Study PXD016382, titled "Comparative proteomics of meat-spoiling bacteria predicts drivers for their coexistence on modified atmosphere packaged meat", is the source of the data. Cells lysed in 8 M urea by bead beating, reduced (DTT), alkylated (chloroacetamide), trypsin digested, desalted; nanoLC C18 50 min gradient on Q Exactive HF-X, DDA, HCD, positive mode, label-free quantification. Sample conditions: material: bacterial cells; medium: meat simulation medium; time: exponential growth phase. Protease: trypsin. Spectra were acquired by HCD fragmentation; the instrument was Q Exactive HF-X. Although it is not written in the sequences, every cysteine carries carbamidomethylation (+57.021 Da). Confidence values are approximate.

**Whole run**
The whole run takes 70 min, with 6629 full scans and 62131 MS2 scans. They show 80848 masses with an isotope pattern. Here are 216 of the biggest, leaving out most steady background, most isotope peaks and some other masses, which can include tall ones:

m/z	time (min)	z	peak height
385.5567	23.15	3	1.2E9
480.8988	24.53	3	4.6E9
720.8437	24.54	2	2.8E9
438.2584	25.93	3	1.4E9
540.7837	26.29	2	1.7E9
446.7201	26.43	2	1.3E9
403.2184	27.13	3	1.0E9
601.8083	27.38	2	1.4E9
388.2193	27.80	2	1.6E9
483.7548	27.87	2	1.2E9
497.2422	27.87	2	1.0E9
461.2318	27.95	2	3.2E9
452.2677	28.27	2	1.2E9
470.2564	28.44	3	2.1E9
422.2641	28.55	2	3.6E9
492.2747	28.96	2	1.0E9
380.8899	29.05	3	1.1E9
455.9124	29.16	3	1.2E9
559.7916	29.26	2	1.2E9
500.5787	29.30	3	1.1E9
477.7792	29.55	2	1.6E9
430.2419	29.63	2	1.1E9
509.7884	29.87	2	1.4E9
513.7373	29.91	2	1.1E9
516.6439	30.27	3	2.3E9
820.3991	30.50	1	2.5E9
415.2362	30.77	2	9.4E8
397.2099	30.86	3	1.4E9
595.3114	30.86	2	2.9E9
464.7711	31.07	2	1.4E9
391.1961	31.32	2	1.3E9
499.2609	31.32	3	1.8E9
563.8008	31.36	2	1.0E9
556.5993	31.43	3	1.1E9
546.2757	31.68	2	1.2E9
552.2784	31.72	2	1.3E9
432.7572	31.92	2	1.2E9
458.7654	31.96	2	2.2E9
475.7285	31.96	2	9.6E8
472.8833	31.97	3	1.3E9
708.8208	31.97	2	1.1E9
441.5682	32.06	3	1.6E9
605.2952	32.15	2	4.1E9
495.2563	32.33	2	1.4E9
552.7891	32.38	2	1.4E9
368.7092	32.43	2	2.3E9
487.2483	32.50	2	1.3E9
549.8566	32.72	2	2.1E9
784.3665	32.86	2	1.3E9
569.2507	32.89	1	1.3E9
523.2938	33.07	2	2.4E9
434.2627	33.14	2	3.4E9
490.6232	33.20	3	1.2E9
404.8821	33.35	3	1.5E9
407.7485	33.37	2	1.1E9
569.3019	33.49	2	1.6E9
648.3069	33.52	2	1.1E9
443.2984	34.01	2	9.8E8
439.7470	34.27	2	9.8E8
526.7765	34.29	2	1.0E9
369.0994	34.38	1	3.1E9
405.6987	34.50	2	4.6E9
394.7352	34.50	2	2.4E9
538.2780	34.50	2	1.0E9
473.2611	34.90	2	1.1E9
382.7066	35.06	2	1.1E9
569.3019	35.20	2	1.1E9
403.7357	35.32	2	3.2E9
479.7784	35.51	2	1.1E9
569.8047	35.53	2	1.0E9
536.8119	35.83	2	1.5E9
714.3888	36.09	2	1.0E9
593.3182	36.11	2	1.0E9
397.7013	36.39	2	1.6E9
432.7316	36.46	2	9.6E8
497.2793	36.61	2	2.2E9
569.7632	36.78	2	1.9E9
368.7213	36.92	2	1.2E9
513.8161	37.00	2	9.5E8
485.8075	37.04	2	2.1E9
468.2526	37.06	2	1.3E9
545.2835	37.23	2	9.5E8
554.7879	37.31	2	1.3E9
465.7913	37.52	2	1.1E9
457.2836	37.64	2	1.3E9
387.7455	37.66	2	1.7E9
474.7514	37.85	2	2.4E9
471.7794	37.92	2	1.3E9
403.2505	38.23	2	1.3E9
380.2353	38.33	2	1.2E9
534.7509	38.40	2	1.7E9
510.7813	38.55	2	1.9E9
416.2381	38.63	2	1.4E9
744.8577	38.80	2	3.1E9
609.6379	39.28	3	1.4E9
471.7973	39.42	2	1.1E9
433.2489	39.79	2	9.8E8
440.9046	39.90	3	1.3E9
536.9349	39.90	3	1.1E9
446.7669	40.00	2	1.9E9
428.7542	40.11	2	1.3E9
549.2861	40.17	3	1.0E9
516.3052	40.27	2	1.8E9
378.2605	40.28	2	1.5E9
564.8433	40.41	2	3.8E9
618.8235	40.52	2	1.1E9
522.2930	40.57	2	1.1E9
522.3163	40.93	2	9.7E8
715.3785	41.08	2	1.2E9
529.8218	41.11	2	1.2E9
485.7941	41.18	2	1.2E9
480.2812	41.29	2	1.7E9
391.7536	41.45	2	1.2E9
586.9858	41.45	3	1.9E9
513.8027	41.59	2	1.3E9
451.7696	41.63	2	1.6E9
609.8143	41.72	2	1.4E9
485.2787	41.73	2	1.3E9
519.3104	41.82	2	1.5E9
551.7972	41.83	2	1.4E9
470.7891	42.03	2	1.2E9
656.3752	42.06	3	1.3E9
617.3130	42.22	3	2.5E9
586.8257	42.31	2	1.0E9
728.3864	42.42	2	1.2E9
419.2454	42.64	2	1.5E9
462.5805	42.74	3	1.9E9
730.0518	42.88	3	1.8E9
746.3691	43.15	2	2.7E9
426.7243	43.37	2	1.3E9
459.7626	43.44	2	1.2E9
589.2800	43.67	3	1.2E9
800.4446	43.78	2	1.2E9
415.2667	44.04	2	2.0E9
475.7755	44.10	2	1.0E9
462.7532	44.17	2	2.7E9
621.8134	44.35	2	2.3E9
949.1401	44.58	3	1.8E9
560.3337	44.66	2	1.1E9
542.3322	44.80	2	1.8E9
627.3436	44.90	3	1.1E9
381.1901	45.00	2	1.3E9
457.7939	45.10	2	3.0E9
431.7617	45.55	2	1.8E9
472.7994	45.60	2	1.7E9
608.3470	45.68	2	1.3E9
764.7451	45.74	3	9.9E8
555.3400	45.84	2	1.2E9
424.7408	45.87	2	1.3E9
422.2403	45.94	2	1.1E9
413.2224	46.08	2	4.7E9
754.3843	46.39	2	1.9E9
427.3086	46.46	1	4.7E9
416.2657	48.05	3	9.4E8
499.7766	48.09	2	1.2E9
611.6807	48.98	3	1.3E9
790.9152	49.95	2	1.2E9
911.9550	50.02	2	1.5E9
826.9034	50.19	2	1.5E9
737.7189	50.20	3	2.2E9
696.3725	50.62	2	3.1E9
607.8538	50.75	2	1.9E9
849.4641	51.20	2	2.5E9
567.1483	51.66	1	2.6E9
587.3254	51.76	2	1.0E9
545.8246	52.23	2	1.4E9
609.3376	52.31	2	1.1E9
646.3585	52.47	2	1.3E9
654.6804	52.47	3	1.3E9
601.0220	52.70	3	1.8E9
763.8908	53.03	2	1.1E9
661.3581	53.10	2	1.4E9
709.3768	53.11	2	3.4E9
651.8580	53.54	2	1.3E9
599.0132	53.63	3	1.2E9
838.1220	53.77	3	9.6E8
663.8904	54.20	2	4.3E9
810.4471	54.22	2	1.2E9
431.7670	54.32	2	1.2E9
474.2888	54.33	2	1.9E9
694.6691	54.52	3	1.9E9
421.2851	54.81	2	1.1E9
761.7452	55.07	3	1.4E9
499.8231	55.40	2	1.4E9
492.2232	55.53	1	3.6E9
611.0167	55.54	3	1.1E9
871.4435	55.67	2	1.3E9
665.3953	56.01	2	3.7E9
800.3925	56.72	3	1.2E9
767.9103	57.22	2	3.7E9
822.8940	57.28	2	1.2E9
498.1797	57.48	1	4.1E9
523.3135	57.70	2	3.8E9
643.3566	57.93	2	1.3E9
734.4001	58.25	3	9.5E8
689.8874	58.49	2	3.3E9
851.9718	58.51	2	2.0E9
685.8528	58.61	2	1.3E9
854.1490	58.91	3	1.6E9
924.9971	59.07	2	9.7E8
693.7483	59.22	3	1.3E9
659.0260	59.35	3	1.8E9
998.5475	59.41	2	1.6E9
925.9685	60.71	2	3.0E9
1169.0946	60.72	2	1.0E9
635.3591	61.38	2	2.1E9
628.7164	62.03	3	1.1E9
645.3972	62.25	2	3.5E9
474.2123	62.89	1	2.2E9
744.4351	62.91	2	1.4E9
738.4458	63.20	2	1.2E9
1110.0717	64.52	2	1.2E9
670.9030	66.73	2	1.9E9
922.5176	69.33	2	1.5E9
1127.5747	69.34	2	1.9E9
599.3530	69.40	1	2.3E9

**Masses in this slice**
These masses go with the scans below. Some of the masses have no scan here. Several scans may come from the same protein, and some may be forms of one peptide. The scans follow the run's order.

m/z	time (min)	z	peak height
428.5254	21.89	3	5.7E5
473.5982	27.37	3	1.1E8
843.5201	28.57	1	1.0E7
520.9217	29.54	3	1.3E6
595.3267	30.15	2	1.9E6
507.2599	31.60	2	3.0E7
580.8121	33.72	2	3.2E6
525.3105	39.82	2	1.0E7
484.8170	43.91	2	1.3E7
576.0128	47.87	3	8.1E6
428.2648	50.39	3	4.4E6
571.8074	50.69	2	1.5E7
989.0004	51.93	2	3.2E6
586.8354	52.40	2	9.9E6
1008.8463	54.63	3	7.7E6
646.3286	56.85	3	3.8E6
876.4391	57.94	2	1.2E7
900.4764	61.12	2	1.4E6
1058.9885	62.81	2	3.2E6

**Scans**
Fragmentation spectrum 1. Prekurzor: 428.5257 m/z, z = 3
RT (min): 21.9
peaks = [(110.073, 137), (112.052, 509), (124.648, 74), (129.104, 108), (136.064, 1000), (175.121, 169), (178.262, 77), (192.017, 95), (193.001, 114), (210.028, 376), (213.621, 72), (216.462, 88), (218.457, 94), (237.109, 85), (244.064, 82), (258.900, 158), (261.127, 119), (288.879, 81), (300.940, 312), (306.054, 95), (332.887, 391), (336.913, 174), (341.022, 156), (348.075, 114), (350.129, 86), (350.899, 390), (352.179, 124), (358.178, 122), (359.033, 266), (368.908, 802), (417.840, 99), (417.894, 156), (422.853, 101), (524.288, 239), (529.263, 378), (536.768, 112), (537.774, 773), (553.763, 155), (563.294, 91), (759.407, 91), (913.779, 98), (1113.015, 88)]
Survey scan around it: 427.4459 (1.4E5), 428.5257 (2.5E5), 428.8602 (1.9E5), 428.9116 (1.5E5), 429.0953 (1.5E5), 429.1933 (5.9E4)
Candidate sequences: no confident match

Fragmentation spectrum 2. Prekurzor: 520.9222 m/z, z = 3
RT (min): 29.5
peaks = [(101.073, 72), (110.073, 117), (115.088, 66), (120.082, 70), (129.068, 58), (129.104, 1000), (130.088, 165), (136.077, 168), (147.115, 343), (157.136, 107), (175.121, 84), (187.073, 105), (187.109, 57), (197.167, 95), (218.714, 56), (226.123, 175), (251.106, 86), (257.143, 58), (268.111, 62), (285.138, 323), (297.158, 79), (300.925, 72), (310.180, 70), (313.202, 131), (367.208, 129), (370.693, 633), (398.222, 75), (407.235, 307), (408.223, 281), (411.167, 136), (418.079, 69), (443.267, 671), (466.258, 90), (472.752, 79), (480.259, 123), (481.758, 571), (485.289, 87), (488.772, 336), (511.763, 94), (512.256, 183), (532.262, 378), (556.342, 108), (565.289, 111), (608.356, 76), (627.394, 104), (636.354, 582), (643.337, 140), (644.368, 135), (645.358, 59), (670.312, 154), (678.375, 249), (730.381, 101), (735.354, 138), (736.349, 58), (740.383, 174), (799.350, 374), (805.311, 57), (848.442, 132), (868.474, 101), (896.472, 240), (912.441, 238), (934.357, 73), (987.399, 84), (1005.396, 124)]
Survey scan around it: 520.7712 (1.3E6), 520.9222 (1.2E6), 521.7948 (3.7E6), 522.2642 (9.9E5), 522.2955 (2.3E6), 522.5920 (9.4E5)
Candidate sequences:
1. EPHPDDDQAIPQAK | 90%
Ions assigned:
imm. Q 101.073
imm. H 110.073
y1-H2O 129.104
y1-NH3 130.088
y1 147.115
y4 443.267
y5 556.342
y6 627.394
b8 934.357
b9-H2O 987.399
b9 1005.396
Apparently also in the isolation window: GVRPPEPYK (2+, m/z 521.80): y2 310.180, b3 313.202, y3 407.235, b6 636.354, y6 730.381, b8 896.472

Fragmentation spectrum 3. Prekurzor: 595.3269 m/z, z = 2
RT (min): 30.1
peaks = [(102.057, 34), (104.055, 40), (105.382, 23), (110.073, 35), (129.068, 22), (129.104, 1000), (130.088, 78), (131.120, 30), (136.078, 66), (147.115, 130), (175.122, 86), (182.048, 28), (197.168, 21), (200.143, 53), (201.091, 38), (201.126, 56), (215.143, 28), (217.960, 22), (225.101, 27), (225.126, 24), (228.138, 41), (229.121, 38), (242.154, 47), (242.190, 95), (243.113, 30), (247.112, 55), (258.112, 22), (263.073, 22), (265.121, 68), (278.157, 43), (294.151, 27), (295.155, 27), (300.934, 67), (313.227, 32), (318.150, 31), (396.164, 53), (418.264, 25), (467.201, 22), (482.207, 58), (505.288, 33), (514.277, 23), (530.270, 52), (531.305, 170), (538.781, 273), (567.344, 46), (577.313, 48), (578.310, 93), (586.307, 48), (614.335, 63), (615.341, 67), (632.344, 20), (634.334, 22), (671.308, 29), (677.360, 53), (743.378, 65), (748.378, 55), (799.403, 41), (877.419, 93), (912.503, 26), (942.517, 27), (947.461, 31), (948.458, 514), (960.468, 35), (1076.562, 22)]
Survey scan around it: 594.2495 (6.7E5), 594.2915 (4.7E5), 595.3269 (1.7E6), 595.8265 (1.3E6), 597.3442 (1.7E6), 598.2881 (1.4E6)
Candidate sequences:
1. IKAENENLMK | 99%
Ions assigned:
imm. E 102.057
imm. M 104.055
y1-H2O 129.104
y1-NH3 130.088
y1 147.115
b2 242.190
y2 278.157
b3 313.227
y4 505.288
y9-NH3²⁺ 530.270
y9²⁺ 538.781
y5 634.334
y6 748.378
b7 799.403
y7 877.419
y8 948.458
y9 1076.562

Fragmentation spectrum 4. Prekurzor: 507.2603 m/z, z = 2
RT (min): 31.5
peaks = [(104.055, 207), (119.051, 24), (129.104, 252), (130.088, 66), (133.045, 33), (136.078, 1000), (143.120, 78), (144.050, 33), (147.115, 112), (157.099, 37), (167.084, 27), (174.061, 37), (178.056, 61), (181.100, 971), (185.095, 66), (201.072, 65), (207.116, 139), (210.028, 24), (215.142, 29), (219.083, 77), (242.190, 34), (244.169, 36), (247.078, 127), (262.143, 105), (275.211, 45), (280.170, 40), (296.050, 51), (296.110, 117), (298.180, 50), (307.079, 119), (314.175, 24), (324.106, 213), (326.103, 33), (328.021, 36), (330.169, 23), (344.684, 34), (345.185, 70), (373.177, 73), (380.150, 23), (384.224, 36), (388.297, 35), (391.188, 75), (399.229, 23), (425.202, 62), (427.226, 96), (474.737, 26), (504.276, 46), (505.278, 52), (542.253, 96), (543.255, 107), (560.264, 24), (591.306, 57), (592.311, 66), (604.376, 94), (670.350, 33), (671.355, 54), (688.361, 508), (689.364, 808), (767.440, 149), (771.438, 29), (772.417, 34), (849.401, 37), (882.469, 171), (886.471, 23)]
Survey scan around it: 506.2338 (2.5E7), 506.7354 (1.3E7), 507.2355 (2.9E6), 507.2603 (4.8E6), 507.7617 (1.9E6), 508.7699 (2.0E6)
Candidate sequences:
1. MDYSELKK | 99%
Ions assigned:
imm. M 104.055
y1-H2O 129.104
y1-NH3 130.088
imm. Y 136.078
y1 147.115
a2 219.083
b2 247.078
y2 275.211
internal SEL 330.169
internal YSE 380.150
y6²⁺ 384.224
y3 388.297
b7-H2O²⁺ 425.202
y5 604.376
y6 767.440
b7-H2O 849.401
y7 882.469

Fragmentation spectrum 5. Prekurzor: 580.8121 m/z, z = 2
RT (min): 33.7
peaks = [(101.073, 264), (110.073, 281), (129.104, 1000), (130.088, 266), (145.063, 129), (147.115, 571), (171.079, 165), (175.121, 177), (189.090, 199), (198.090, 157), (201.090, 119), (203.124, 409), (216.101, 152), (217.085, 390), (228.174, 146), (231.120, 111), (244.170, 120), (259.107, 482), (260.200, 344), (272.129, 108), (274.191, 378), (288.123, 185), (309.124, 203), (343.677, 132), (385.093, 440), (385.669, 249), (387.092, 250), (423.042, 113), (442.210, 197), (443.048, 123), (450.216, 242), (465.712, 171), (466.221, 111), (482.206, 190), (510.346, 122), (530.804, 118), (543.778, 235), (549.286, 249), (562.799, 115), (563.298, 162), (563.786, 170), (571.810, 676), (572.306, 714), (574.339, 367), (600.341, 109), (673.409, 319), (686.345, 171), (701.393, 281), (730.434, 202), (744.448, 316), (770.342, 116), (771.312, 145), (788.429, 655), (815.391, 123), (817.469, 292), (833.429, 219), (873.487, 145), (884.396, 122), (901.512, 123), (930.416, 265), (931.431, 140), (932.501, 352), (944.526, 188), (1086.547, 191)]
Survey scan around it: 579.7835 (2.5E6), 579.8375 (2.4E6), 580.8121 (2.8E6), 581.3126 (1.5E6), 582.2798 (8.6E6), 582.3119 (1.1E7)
Candidate sequences:
1. SEAEAVTIANR | 90%
Ions assigned:
y1 175.121
a2 189.090
b2 217.085
b3 288.123
y5 574.339
y6 673.409
y7 744.448
y8 873.487
y9 944.526

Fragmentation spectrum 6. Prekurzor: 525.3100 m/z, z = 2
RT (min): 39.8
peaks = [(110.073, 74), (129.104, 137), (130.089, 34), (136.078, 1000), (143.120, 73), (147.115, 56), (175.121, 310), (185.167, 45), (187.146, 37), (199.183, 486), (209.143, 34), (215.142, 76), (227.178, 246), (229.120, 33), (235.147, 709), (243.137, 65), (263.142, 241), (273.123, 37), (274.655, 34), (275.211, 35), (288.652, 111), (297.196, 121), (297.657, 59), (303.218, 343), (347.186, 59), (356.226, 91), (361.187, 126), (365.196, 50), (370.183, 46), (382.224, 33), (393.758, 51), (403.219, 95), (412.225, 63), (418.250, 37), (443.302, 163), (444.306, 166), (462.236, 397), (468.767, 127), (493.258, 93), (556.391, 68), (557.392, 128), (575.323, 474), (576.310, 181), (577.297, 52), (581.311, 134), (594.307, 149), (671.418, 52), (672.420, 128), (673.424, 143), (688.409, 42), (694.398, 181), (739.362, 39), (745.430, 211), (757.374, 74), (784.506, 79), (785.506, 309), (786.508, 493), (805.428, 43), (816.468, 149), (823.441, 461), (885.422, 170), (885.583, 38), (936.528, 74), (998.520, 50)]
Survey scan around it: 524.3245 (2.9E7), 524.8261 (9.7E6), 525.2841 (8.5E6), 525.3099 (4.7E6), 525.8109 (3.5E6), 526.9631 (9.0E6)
Candidate sequences:
1. LLELYDKR | 99%
Ions assigned:
imm. Y 136.078
y1 175.121
a2 199.183
b2 227.178
y2 303.218
b3 356.226
y6-H2O²⁺ 403.219
y6²⁺ 412.225
y3 418.250
y7²⁺ 468.767
y4 581.311
y5 694.398
y6-H2O 805.428
y6 823.441
y7 936.528
Apparently also in the isolation window: YVIDLPAKK (2+, m/z 523.82): y1 147.115, b2 263.142, y2 275.211, y4 443.302, y5 556.391, y6 671.418, y7 784.506

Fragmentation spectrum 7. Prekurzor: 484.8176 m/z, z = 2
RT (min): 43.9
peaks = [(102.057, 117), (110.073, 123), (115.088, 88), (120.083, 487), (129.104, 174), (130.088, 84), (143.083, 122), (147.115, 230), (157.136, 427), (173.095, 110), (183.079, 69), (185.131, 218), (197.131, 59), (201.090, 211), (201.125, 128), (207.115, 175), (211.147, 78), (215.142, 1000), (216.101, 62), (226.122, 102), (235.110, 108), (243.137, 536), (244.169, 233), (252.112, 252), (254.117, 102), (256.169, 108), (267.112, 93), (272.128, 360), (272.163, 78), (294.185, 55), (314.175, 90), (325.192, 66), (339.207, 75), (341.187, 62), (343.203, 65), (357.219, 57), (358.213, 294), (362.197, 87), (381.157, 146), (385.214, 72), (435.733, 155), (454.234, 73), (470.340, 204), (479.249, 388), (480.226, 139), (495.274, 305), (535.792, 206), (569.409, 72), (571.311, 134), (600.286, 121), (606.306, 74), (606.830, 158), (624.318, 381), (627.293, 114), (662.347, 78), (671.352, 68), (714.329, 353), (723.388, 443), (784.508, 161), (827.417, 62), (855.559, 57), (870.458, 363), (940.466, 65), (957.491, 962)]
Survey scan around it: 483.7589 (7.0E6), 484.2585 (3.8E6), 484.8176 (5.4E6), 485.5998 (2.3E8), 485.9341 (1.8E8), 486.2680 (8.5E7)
Candidate sequences:
1. LASQVPLIK | 90%
Ions assigned:
y1-H2O 129.104
y1-NH3 130.088
y1 147.115
a2 157.136
b2 185.131
a3 244.169
b3 272.163
y4 470.340
y5 569.409
y7 784.508
Apparently also in the isolation window: IEAAISFVEHNPK (3+, m/z 485.60): b2 243.137, b3 314.175, y3 358.213, b4 385.214, y4 495.274, y5 624.318, y6 723.388, y7 870.458, y8 957.491

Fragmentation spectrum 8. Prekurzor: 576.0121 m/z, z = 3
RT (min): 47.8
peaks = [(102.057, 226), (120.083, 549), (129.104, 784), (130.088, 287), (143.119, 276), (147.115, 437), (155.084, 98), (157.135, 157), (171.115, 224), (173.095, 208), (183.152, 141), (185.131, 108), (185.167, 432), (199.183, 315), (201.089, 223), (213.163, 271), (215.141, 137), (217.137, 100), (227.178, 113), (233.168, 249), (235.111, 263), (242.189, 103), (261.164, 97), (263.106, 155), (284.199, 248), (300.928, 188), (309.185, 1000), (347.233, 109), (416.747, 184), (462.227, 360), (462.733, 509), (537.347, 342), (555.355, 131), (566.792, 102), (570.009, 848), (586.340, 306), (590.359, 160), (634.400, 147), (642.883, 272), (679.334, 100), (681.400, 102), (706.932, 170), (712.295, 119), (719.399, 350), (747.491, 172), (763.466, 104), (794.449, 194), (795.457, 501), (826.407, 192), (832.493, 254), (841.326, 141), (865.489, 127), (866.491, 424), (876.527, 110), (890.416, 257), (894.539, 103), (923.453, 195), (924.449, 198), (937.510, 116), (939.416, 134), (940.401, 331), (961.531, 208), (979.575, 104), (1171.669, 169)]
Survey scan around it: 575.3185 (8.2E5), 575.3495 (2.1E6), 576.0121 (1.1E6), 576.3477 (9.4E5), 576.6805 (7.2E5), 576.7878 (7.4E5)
Candidate sequences:
1. EAIKLPIEIEKDTVK | 99%
Ions assigned:
a1 102.057
y1-H2O 129.104
y1-NH3 130.088
y1 147.115
a2 173.095
b2 201.089
y3 347.233
y7²⁺ 416.747
b5-H2O 537.347
b5 555.355
precursor-H2O³⁺ 570.009
y10²⁺ 586.340
y5 590.359
b6-H2O 634.400
y11²⁺ 642.883
b12-H2O²⁺ 681.400
y12²⁺ 706.932
y6 719.399
b7-H2O 747.491
y13²⁺ 763.466
y7 832.493
b8-H2O 876.527
b8 894.539
y8 961.531
y10 1171.669

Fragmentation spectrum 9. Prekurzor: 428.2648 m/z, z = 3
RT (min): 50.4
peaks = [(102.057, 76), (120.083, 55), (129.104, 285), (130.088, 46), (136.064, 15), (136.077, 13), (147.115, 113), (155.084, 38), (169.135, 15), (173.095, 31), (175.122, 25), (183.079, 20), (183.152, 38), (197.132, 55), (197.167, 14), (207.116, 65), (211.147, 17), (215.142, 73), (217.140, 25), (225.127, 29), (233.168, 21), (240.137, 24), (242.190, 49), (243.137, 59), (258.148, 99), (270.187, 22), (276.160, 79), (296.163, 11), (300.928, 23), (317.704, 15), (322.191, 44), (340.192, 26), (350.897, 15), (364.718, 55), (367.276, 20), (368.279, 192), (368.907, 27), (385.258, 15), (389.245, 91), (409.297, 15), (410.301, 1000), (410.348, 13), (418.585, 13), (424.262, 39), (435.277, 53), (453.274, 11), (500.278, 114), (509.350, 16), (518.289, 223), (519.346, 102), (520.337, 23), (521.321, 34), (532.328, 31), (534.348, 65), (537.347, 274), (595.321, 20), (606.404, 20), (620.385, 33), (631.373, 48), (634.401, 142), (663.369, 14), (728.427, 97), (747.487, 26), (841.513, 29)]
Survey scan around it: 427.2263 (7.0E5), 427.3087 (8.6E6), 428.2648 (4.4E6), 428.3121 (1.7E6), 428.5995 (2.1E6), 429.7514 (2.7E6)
Compared with scan 8, the neutral mass is about 443.24 Da lighter. Shared peaks include scan 8's y1. Moved by the same mass, divided by the ion's charge: scan 8's y6 to 276.160 (y2 here), y7 to 389.245 (y3 here), y8 to 518.289 (y4 here), y10 to 728.427 (y6 here), y10²⁺ to 364.718 (y6²⁺ here).
Candidate sequences:
1. EAIKLPIEIEK | 99%
Ions assigned:
a1 102.057
y1-H2O 129.104
y1-NH3 130.088
y1 147.115
a2 173.095
b2-H2O 183.079
y2-H2O 258.148
y2 276.160
b3-H2O 296.163
b6-H2O²⁺ 317.704
internal PIE 340.192
y6²⁺ 364.718
y3 389.245
b4-H2O 424.262
internal LPIE 453.274
y4-H2O 500.278
y4 518.289
b5-H2O 537.347
y5 631.373
b6-H2O 634.401
y6 728.427
b7-H2O 747.487
y7 841.513

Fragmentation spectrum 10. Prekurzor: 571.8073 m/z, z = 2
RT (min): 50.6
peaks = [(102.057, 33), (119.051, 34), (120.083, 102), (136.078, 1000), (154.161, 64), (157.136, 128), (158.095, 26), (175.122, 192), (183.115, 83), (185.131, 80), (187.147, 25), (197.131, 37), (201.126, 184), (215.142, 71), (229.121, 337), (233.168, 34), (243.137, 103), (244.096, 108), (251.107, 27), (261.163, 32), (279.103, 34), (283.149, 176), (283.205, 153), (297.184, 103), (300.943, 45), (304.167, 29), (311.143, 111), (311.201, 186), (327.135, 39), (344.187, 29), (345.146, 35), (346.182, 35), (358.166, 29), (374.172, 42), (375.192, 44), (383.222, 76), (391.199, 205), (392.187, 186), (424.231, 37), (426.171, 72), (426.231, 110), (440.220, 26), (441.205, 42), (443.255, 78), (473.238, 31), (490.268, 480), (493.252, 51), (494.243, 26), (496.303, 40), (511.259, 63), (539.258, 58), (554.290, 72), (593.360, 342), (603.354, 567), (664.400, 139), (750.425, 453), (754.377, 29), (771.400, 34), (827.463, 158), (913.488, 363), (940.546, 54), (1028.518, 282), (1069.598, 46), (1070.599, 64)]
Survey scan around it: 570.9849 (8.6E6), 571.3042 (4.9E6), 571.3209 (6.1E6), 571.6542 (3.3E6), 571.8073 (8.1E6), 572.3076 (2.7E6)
Candidate sequences:
1. IDYFIVSER isolated at M+1 | 99%
Ions assigned:
imm. E 102.057
imm. F 120.083
imm. Y 136.078
y1-NH3 158.095
y1 175.122
a2 201.126
b2 229.121
internal FI-CO 233.168
internal DY-CO 251.107
internal FI 261.163
internal DY 279.103
internal YF-CO 283.149
y2 304.167
internal YF 311.143
b3-H2O 374.172
y3 391.199
b3 392.187
internal YFI 424.231
internal DYF 426.171
y4-NH3 473.238
y4 490.268
a4 511.259
b4 539.258
y5 603.354
y6 750.425
y7 913.488
y8 1028.518

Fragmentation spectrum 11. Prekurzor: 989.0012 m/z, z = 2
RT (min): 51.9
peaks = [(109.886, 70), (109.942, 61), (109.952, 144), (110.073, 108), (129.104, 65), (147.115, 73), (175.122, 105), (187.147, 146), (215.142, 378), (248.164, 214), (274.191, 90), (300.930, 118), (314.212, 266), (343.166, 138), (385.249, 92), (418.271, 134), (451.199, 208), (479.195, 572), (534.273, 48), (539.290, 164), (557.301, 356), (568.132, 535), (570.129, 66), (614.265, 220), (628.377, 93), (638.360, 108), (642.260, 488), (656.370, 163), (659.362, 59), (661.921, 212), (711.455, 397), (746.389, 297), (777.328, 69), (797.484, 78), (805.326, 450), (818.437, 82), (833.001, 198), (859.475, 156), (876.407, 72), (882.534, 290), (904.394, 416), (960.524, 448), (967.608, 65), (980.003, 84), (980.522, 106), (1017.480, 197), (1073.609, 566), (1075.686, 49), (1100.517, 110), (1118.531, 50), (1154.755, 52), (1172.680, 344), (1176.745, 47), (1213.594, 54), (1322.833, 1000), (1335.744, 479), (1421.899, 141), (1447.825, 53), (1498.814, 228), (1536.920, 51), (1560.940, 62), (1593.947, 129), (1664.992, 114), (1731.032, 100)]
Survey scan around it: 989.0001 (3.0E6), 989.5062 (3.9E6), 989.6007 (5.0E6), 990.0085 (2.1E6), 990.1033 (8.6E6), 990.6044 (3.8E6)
Candidate sequences:
1. (pyro)-QTEHYYVLTLSQQEVR | 99%
Ions assigned:
imm. H 110.073
y1 175.122
y2 274.191
a4 451.199
b4 479.195
internal YYVL 539.290
a5 614.265
b5 642.260
y5 659.362
y6 746.389
a6 777.328
b6 805.326
y13²⁺ 818.437
y7 859.475
b7 904.394
y8 960.524
precursor-H2O²⁺ 980.003
b8 1017.480
y9 1073.609
b9-H2O 1100.517
b9 1118.531
y10 1172.680
b10-H2O 1213.594
y11 1335.744
y12 1498.814
Apparently also in the isolation window: TLVAGDVPATGRPVLLGITK (2+, m/z 989.60): y1 147.115, b2 215.142, y2 248.164, b3 314.212, b4 385.249, y4 418.271, b6 557.301, b7 656.370, y13 1322.833, y14 1421.899, b16 1560.940, y16 1593.947, y17 1664.992, b18 1731.032

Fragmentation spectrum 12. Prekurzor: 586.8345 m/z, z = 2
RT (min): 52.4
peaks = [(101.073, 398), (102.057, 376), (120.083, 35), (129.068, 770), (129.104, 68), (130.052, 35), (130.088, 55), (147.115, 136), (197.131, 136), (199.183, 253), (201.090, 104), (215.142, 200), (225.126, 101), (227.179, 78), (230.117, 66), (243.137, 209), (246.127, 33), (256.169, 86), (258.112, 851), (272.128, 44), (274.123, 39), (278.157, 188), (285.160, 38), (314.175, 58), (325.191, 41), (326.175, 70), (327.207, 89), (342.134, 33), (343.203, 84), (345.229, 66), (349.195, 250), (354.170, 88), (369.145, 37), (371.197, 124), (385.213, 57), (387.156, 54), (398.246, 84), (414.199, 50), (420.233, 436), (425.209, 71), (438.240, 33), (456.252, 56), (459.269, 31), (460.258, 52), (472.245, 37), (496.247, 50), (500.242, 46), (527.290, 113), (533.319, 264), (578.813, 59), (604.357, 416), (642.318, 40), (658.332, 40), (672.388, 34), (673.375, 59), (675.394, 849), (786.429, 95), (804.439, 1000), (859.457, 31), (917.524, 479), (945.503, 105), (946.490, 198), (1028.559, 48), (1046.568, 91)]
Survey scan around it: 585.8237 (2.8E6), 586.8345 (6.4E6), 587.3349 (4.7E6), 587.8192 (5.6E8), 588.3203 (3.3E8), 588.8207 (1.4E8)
Candidate sequences:
1. LISWNVN(deam)GLR | 50%
Ions assigned:
a2 199.183
b2 227.179
y3 345.229
y4 460.258
y6 673.375
y7 859.457
y8 946.490

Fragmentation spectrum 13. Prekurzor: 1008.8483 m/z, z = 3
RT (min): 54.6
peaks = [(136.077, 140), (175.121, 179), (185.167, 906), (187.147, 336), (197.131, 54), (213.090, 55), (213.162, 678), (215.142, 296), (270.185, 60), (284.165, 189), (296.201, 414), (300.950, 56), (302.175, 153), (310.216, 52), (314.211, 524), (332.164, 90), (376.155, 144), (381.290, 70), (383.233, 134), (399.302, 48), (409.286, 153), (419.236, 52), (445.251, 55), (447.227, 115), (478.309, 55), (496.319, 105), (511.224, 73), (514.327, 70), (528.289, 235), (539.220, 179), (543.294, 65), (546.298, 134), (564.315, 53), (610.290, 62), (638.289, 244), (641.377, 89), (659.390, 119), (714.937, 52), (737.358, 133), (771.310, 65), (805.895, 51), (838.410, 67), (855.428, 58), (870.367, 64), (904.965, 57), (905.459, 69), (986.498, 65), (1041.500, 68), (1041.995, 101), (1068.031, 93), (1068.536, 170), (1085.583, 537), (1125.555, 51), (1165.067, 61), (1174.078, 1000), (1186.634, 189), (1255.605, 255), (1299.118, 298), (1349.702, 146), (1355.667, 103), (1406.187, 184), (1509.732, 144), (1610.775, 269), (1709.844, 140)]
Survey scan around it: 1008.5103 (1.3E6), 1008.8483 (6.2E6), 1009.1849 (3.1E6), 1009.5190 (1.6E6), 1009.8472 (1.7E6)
Candidate sequences:
1. VITLSYPDYYVVTCYTPNSQNELKR isolated at M+1 | 99%
Ions assigned:
imm. Y 136.077
y1 175.121
a2 185.167
internal IT-CO 187.147
internal IT-H2O 197.131
internal PD 213.090
b2 213.162
internal IT 215.142
internal TLS-H2O 284.165
b3-H2O 296.201
internal TLS 302.175
b3 314.211
internal YPD 376.155
b4-H2O 409.286
b5-H2O 496.319
b5 514.327
internal YPDY 539.220
y9²⁺ 543.294
internal PDYYV 638.289
y5-H2O 641.377
y5 659.390
internal PDYYVV 737.358
y13²⁺ 805.895
y14²⁺ 855.428
y15²⁺ 904.965
y15²⁺ 13C 905.459
y16²⁺ 986.498
y17²⁺ 1068.031
y17²⁺ 13C 1068.536
y9 1085.583
y18²⁺ 1125.555
y19-H2O²⁺ 1165.067
y19²⁺ 1174.078
y10 1186.634
y20²⁺ 1255.605
y21²⁺ 1299.118
y11 1349.702
y22²⁺ 1355.667
y23²⁺ 1406.187
y12 1509.732
y13 1610.775
y14 1709.844

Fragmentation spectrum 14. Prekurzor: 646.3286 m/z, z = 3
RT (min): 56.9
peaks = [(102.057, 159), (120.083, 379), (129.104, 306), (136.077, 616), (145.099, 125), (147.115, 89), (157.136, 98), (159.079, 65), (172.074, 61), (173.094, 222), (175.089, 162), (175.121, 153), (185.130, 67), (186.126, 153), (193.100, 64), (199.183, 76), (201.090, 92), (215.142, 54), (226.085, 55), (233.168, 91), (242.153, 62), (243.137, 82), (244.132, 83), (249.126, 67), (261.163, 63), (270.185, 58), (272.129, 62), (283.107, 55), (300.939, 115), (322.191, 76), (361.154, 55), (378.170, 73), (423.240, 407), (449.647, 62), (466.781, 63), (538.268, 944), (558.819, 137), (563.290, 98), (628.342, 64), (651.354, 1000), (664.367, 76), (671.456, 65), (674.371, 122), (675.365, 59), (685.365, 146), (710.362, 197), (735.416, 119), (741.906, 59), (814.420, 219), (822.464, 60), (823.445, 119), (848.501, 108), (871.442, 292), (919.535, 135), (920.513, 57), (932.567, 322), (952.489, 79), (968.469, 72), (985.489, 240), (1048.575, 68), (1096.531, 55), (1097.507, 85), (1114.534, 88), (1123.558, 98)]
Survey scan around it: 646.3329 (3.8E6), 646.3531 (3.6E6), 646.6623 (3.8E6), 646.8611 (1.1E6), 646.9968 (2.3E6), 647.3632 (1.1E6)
Candidate sequences:
1. GKFTEFLENGYIDTFR | 99%
Ions assigned:
imm. E 102.057
imm. F 120.083
imm. Y 136.077
internal NG 172.074
y1 175.121
b2 186.126
internal LE-CO 215.142
internal FL-CO 233.168
internal LE 243.137
internal FT 249.126
internal FL 261.163
y2 322.191
internal FTE 378.170
y3 423.240
y4 538.268
b5 563.290
y5 651.354
b6 710.362
y6 814.420
b7 823.445
y7 871.442
b8 952.489
y8 985.489
y9-NH3 1097.507
y9 1114.534
b10 1123.558

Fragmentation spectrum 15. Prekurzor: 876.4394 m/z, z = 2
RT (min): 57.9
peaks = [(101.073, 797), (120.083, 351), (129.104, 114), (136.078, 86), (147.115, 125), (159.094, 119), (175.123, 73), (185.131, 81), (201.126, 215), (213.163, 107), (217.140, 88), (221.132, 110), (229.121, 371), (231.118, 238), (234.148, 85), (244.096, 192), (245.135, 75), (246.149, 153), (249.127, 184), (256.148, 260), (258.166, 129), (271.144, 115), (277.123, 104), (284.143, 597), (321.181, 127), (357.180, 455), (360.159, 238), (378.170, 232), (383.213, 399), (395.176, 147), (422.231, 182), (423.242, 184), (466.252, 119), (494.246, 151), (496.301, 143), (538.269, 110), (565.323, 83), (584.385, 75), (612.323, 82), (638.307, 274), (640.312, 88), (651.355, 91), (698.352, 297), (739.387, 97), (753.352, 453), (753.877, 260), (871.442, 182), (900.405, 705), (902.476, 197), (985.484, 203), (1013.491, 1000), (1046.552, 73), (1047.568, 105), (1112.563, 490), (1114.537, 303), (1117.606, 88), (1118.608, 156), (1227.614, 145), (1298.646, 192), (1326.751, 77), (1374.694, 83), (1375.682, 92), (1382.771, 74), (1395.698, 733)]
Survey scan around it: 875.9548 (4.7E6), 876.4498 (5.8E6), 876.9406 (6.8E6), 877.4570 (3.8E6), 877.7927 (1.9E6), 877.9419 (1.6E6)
Relative to scan 14, this peptide measures about 185.10 Da lighter. Recurring here: that scan's y1, y3, y4, y5, y7, y8 and y9.
Candidate sequences:
1. FTEFLENGYIDTFR | 90%
Ions assigned:
imm. F 120.083
imm. Y 136.078
y1 175.123
a2 221.132
b2-H2O 231.118
b2 249.127
b3-H2O 360.159
b3 378.170
y3 423.242
y4 538.269
y5 651.355
y7 871.442
y8 985.484
y9 1114.537
y10 1227.614
y11 1374.694

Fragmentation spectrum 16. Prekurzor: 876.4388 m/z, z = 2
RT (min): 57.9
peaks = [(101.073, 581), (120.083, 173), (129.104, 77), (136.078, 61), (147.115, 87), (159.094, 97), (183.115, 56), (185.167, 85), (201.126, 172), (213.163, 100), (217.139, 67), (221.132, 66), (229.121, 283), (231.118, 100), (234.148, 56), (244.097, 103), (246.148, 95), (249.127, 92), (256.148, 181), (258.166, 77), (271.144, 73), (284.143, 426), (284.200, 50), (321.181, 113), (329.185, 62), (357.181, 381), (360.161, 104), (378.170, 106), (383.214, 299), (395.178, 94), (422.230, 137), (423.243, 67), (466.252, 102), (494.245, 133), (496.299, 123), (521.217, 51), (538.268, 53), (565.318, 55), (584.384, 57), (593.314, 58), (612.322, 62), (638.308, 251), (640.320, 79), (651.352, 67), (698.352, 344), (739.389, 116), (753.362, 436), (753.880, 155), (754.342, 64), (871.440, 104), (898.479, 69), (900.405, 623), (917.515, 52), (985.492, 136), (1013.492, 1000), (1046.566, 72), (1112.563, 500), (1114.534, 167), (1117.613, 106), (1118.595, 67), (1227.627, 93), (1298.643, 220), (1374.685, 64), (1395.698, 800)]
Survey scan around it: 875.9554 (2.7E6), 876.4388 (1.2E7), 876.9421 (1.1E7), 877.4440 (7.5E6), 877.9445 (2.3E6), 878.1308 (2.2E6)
The same precursor as scan 15 and at about the same time. Recurring here: scan 15's y3, y4, y5, y7, y8, y9, y10 and y11.
Candidate sequences:
1. FTEFLENGYIDTFR | 90%
Ions assigned:
imm. F 120.083
imm. Y 136.078
a2 221.132
b2-H2O 231.118
b2 249.127
b3-H2O 360.161
b3 378.170
y3 423.243
y4 538.268
y5 651.352
y7 871.440
y8 985.492
y9 1114.534
y10 1227.627
y11 1374.685

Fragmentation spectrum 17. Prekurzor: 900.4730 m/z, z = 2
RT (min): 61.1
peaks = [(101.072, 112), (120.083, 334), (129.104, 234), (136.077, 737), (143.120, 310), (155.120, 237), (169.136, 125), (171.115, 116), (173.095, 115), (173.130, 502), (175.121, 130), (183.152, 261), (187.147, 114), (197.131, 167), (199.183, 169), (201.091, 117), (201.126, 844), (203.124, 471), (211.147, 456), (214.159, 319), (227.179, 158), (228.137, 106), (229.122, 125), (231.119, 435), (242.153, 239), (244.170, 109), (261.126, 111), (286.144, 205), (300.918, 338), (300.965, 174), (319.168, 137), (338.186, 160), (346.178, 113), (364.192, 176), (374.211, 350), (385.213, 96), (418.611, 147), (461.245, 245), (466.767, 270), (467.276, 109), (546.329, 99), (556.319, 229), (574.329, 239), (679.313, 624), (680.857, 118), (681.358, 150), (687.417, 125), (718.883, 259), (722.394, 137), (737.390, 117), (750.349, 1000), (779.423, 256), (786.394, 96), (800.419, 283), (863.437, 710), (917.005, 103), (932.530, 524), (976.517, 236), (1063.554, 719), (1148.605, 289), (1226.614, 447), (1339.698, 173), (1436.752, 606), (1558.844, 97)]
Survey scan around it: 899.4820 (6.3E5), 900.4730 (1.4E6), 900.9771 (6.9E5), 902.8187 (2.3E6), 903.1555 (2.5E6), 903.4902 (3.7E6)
Candidate sequences:
1. TVYPLYSLIAPDEYR | 99%
Ions assigned:
imm. Y 136.077
a2 173.130
y1 175.121
internal PL-CO 183.152
internal LI-CO 199.183
b2 201.126
internal PL 211.147
internal LI 227.179
internal YP 261.126
y2 338.186
b3-H2O 346.178
b3 364.192
internal YPL 374.211
b4 461.245
b5-H2O 556.319
b5 574.329
y5 679.313
internal PLYSLI 687.417
y12²⁺ 718.883
b6 737.390
y6 750.349
y13²⁺ 800.419
y7 863.437
y8 976.517
y9 1063.554
y10 1226.614
y11 1339.698
y12 1436.752

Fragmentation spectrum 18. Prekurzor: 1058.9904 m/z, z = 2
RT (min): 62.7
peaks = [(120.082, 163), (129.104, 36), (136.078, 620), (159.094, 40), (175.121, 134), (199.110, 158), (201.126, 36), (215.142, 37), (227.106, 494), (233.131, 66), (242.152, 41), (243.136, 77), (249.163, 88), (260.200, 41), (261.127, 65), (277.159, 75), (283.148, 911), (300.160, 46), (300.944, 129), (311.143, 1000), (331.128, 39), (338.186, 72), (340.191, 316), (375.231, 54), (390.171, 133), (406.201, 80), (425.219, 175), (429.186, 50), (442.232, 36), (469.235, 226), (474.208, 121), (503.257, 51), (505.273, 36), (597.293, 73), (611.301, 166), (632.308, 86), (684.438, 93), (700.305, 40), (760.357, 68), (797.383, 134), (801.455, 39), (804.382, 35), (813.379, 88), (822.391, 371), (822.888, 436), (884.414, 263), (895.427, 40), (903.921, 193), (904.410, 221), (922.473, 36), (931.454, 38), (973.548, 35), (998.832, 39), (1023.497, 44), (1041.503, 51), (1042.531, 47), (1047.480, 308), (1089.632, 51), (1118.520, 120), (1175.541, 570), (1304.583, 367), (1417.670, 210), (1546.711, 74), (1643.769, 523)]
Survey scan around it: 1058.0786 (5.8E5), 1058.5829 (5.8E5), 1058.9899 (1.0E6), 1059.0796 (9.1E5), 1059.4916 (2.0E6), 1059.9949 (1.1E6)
Candidate sequences:
1. YFYPELEGAYSWWSYR | 99%
Ions assigned:
imm. F 120.082
imm. Y 136.078
imm. W 159.094
y1 175.121
internal PE-CO 199.110
internal EL-CO 215.142
internal PE 227.106
internal YP-CO 233.131
internal EL 243.136
internal YP 261.127
a2 283.148
internal LEG 300.160
b2 311.143
y2 338.186
internal PEL 340.191
internal YPE 390.171
y3 425.219
internal PELE 469.235
b3 474.208
internal YPEL 503.257
internal PELEGA 597.293
y4 611.301
b5 700.305
y5 797.383
y13²⁺ 822.391
y13²⁺ 13C 822.888
y6 884.414
y14²⁺ 903.921
y7 1047.480
y8 1118.520
y9 1175.541
y10 1304.583
y11 1417.670
y12 1546.711
y13 1643.769

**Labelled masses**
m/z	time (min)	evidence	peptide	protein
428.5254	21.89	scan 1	unassigned	-
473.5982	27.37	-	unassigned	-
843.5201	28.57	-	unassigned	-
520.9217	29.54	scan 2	EPHPDDDQAIPQAK	YihY/virulence factor BrkB family protein (A0AAW9JNS0)
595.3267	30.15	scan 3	IKAENENLMK	YihY/virulence factor BrkB family protein (A0AAW9JNS0)
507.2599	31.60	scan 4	MDYSELKK	Uncharacterized protein (A0AAW9K5F7)
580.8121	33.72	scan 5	SEAEAVTIANR	carB
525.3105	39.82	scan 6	LLELYDKR	Uncharacterized protein (A0AAW9K5F7)
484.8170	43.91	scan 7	LASQVPLIK	PTS sugar transporter subunit IIB (A0AAW9JP29)
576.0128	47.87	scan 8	EAIKLPIEIEKDTVK	Uncharacterized protein (A0AAW9K5F7)
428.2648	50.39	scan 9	EAIKLPIEIEK	Uncharacterized protein (A0AAW9K5F7)
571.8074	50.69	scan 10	IDYFIVSER isolated at M+1	Exodeoxyribonuclease III (A0AAW9K0J6)
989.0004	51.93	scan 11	(pyro)-QTEHYYVLTLSQQEVR	Uncharacterized protein (A0AAW9K5F7)
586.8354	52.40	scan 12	LISWNVN(deam)GLR (only a guess)	Exodeoxyribonuclease III (A0AAW9K0J6), if the peptide is right
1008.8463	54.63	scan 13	VITLSYPDYYVVTCYTPNSQNELKR isolated at M+1	Exodeoxyribonuclease III (A0AAW9K0J6)
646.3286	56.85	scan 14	GKFTEFLENGYIDTFR	Exodeoxyribonuclease III (A0AAW9K0J6)
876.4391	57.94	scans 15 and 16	FTEFLENGYIDTFR	Exodeoxyribonuclease III (A0AAW9K0J6)
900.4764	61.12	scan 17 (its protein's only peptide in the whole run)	TVYPLYSLIAPDEYR	GH92 family glycosyl hydrolase (A0AAW9JQT4) (rests on one peptide)
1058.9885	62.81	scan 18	YFYPELEGAYSWWSYR	Exodeoxyribonuclease III (A0AAW9K0J6)

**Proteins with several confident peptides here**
- Scans 2 and 3: 2 peptides of YihY/virulence factor BrkB family protein (RAK27_00485, A0AAW9JNS0). These scans cover residues 285-298 and 309-318 of its 319 residues.
- Scans 4, 6, 8, 9 and 11: 5 peptides of Uncharacterized protein (RAK27_14960, A0AAW9K5F7). These scans cover residues 1-8, 49-56, 91-105 and 121-136 of its 359 residues.
- Scans 10, 13, 14, 15, 16 and 18: 5 peptides of Exodeoxyribonuclease III (RAK27_11395, A0AAW9K0J6). These scans cover residues 91-115, 172-203 and 215-223 of its 251 residues. Scan 12 may belong here too.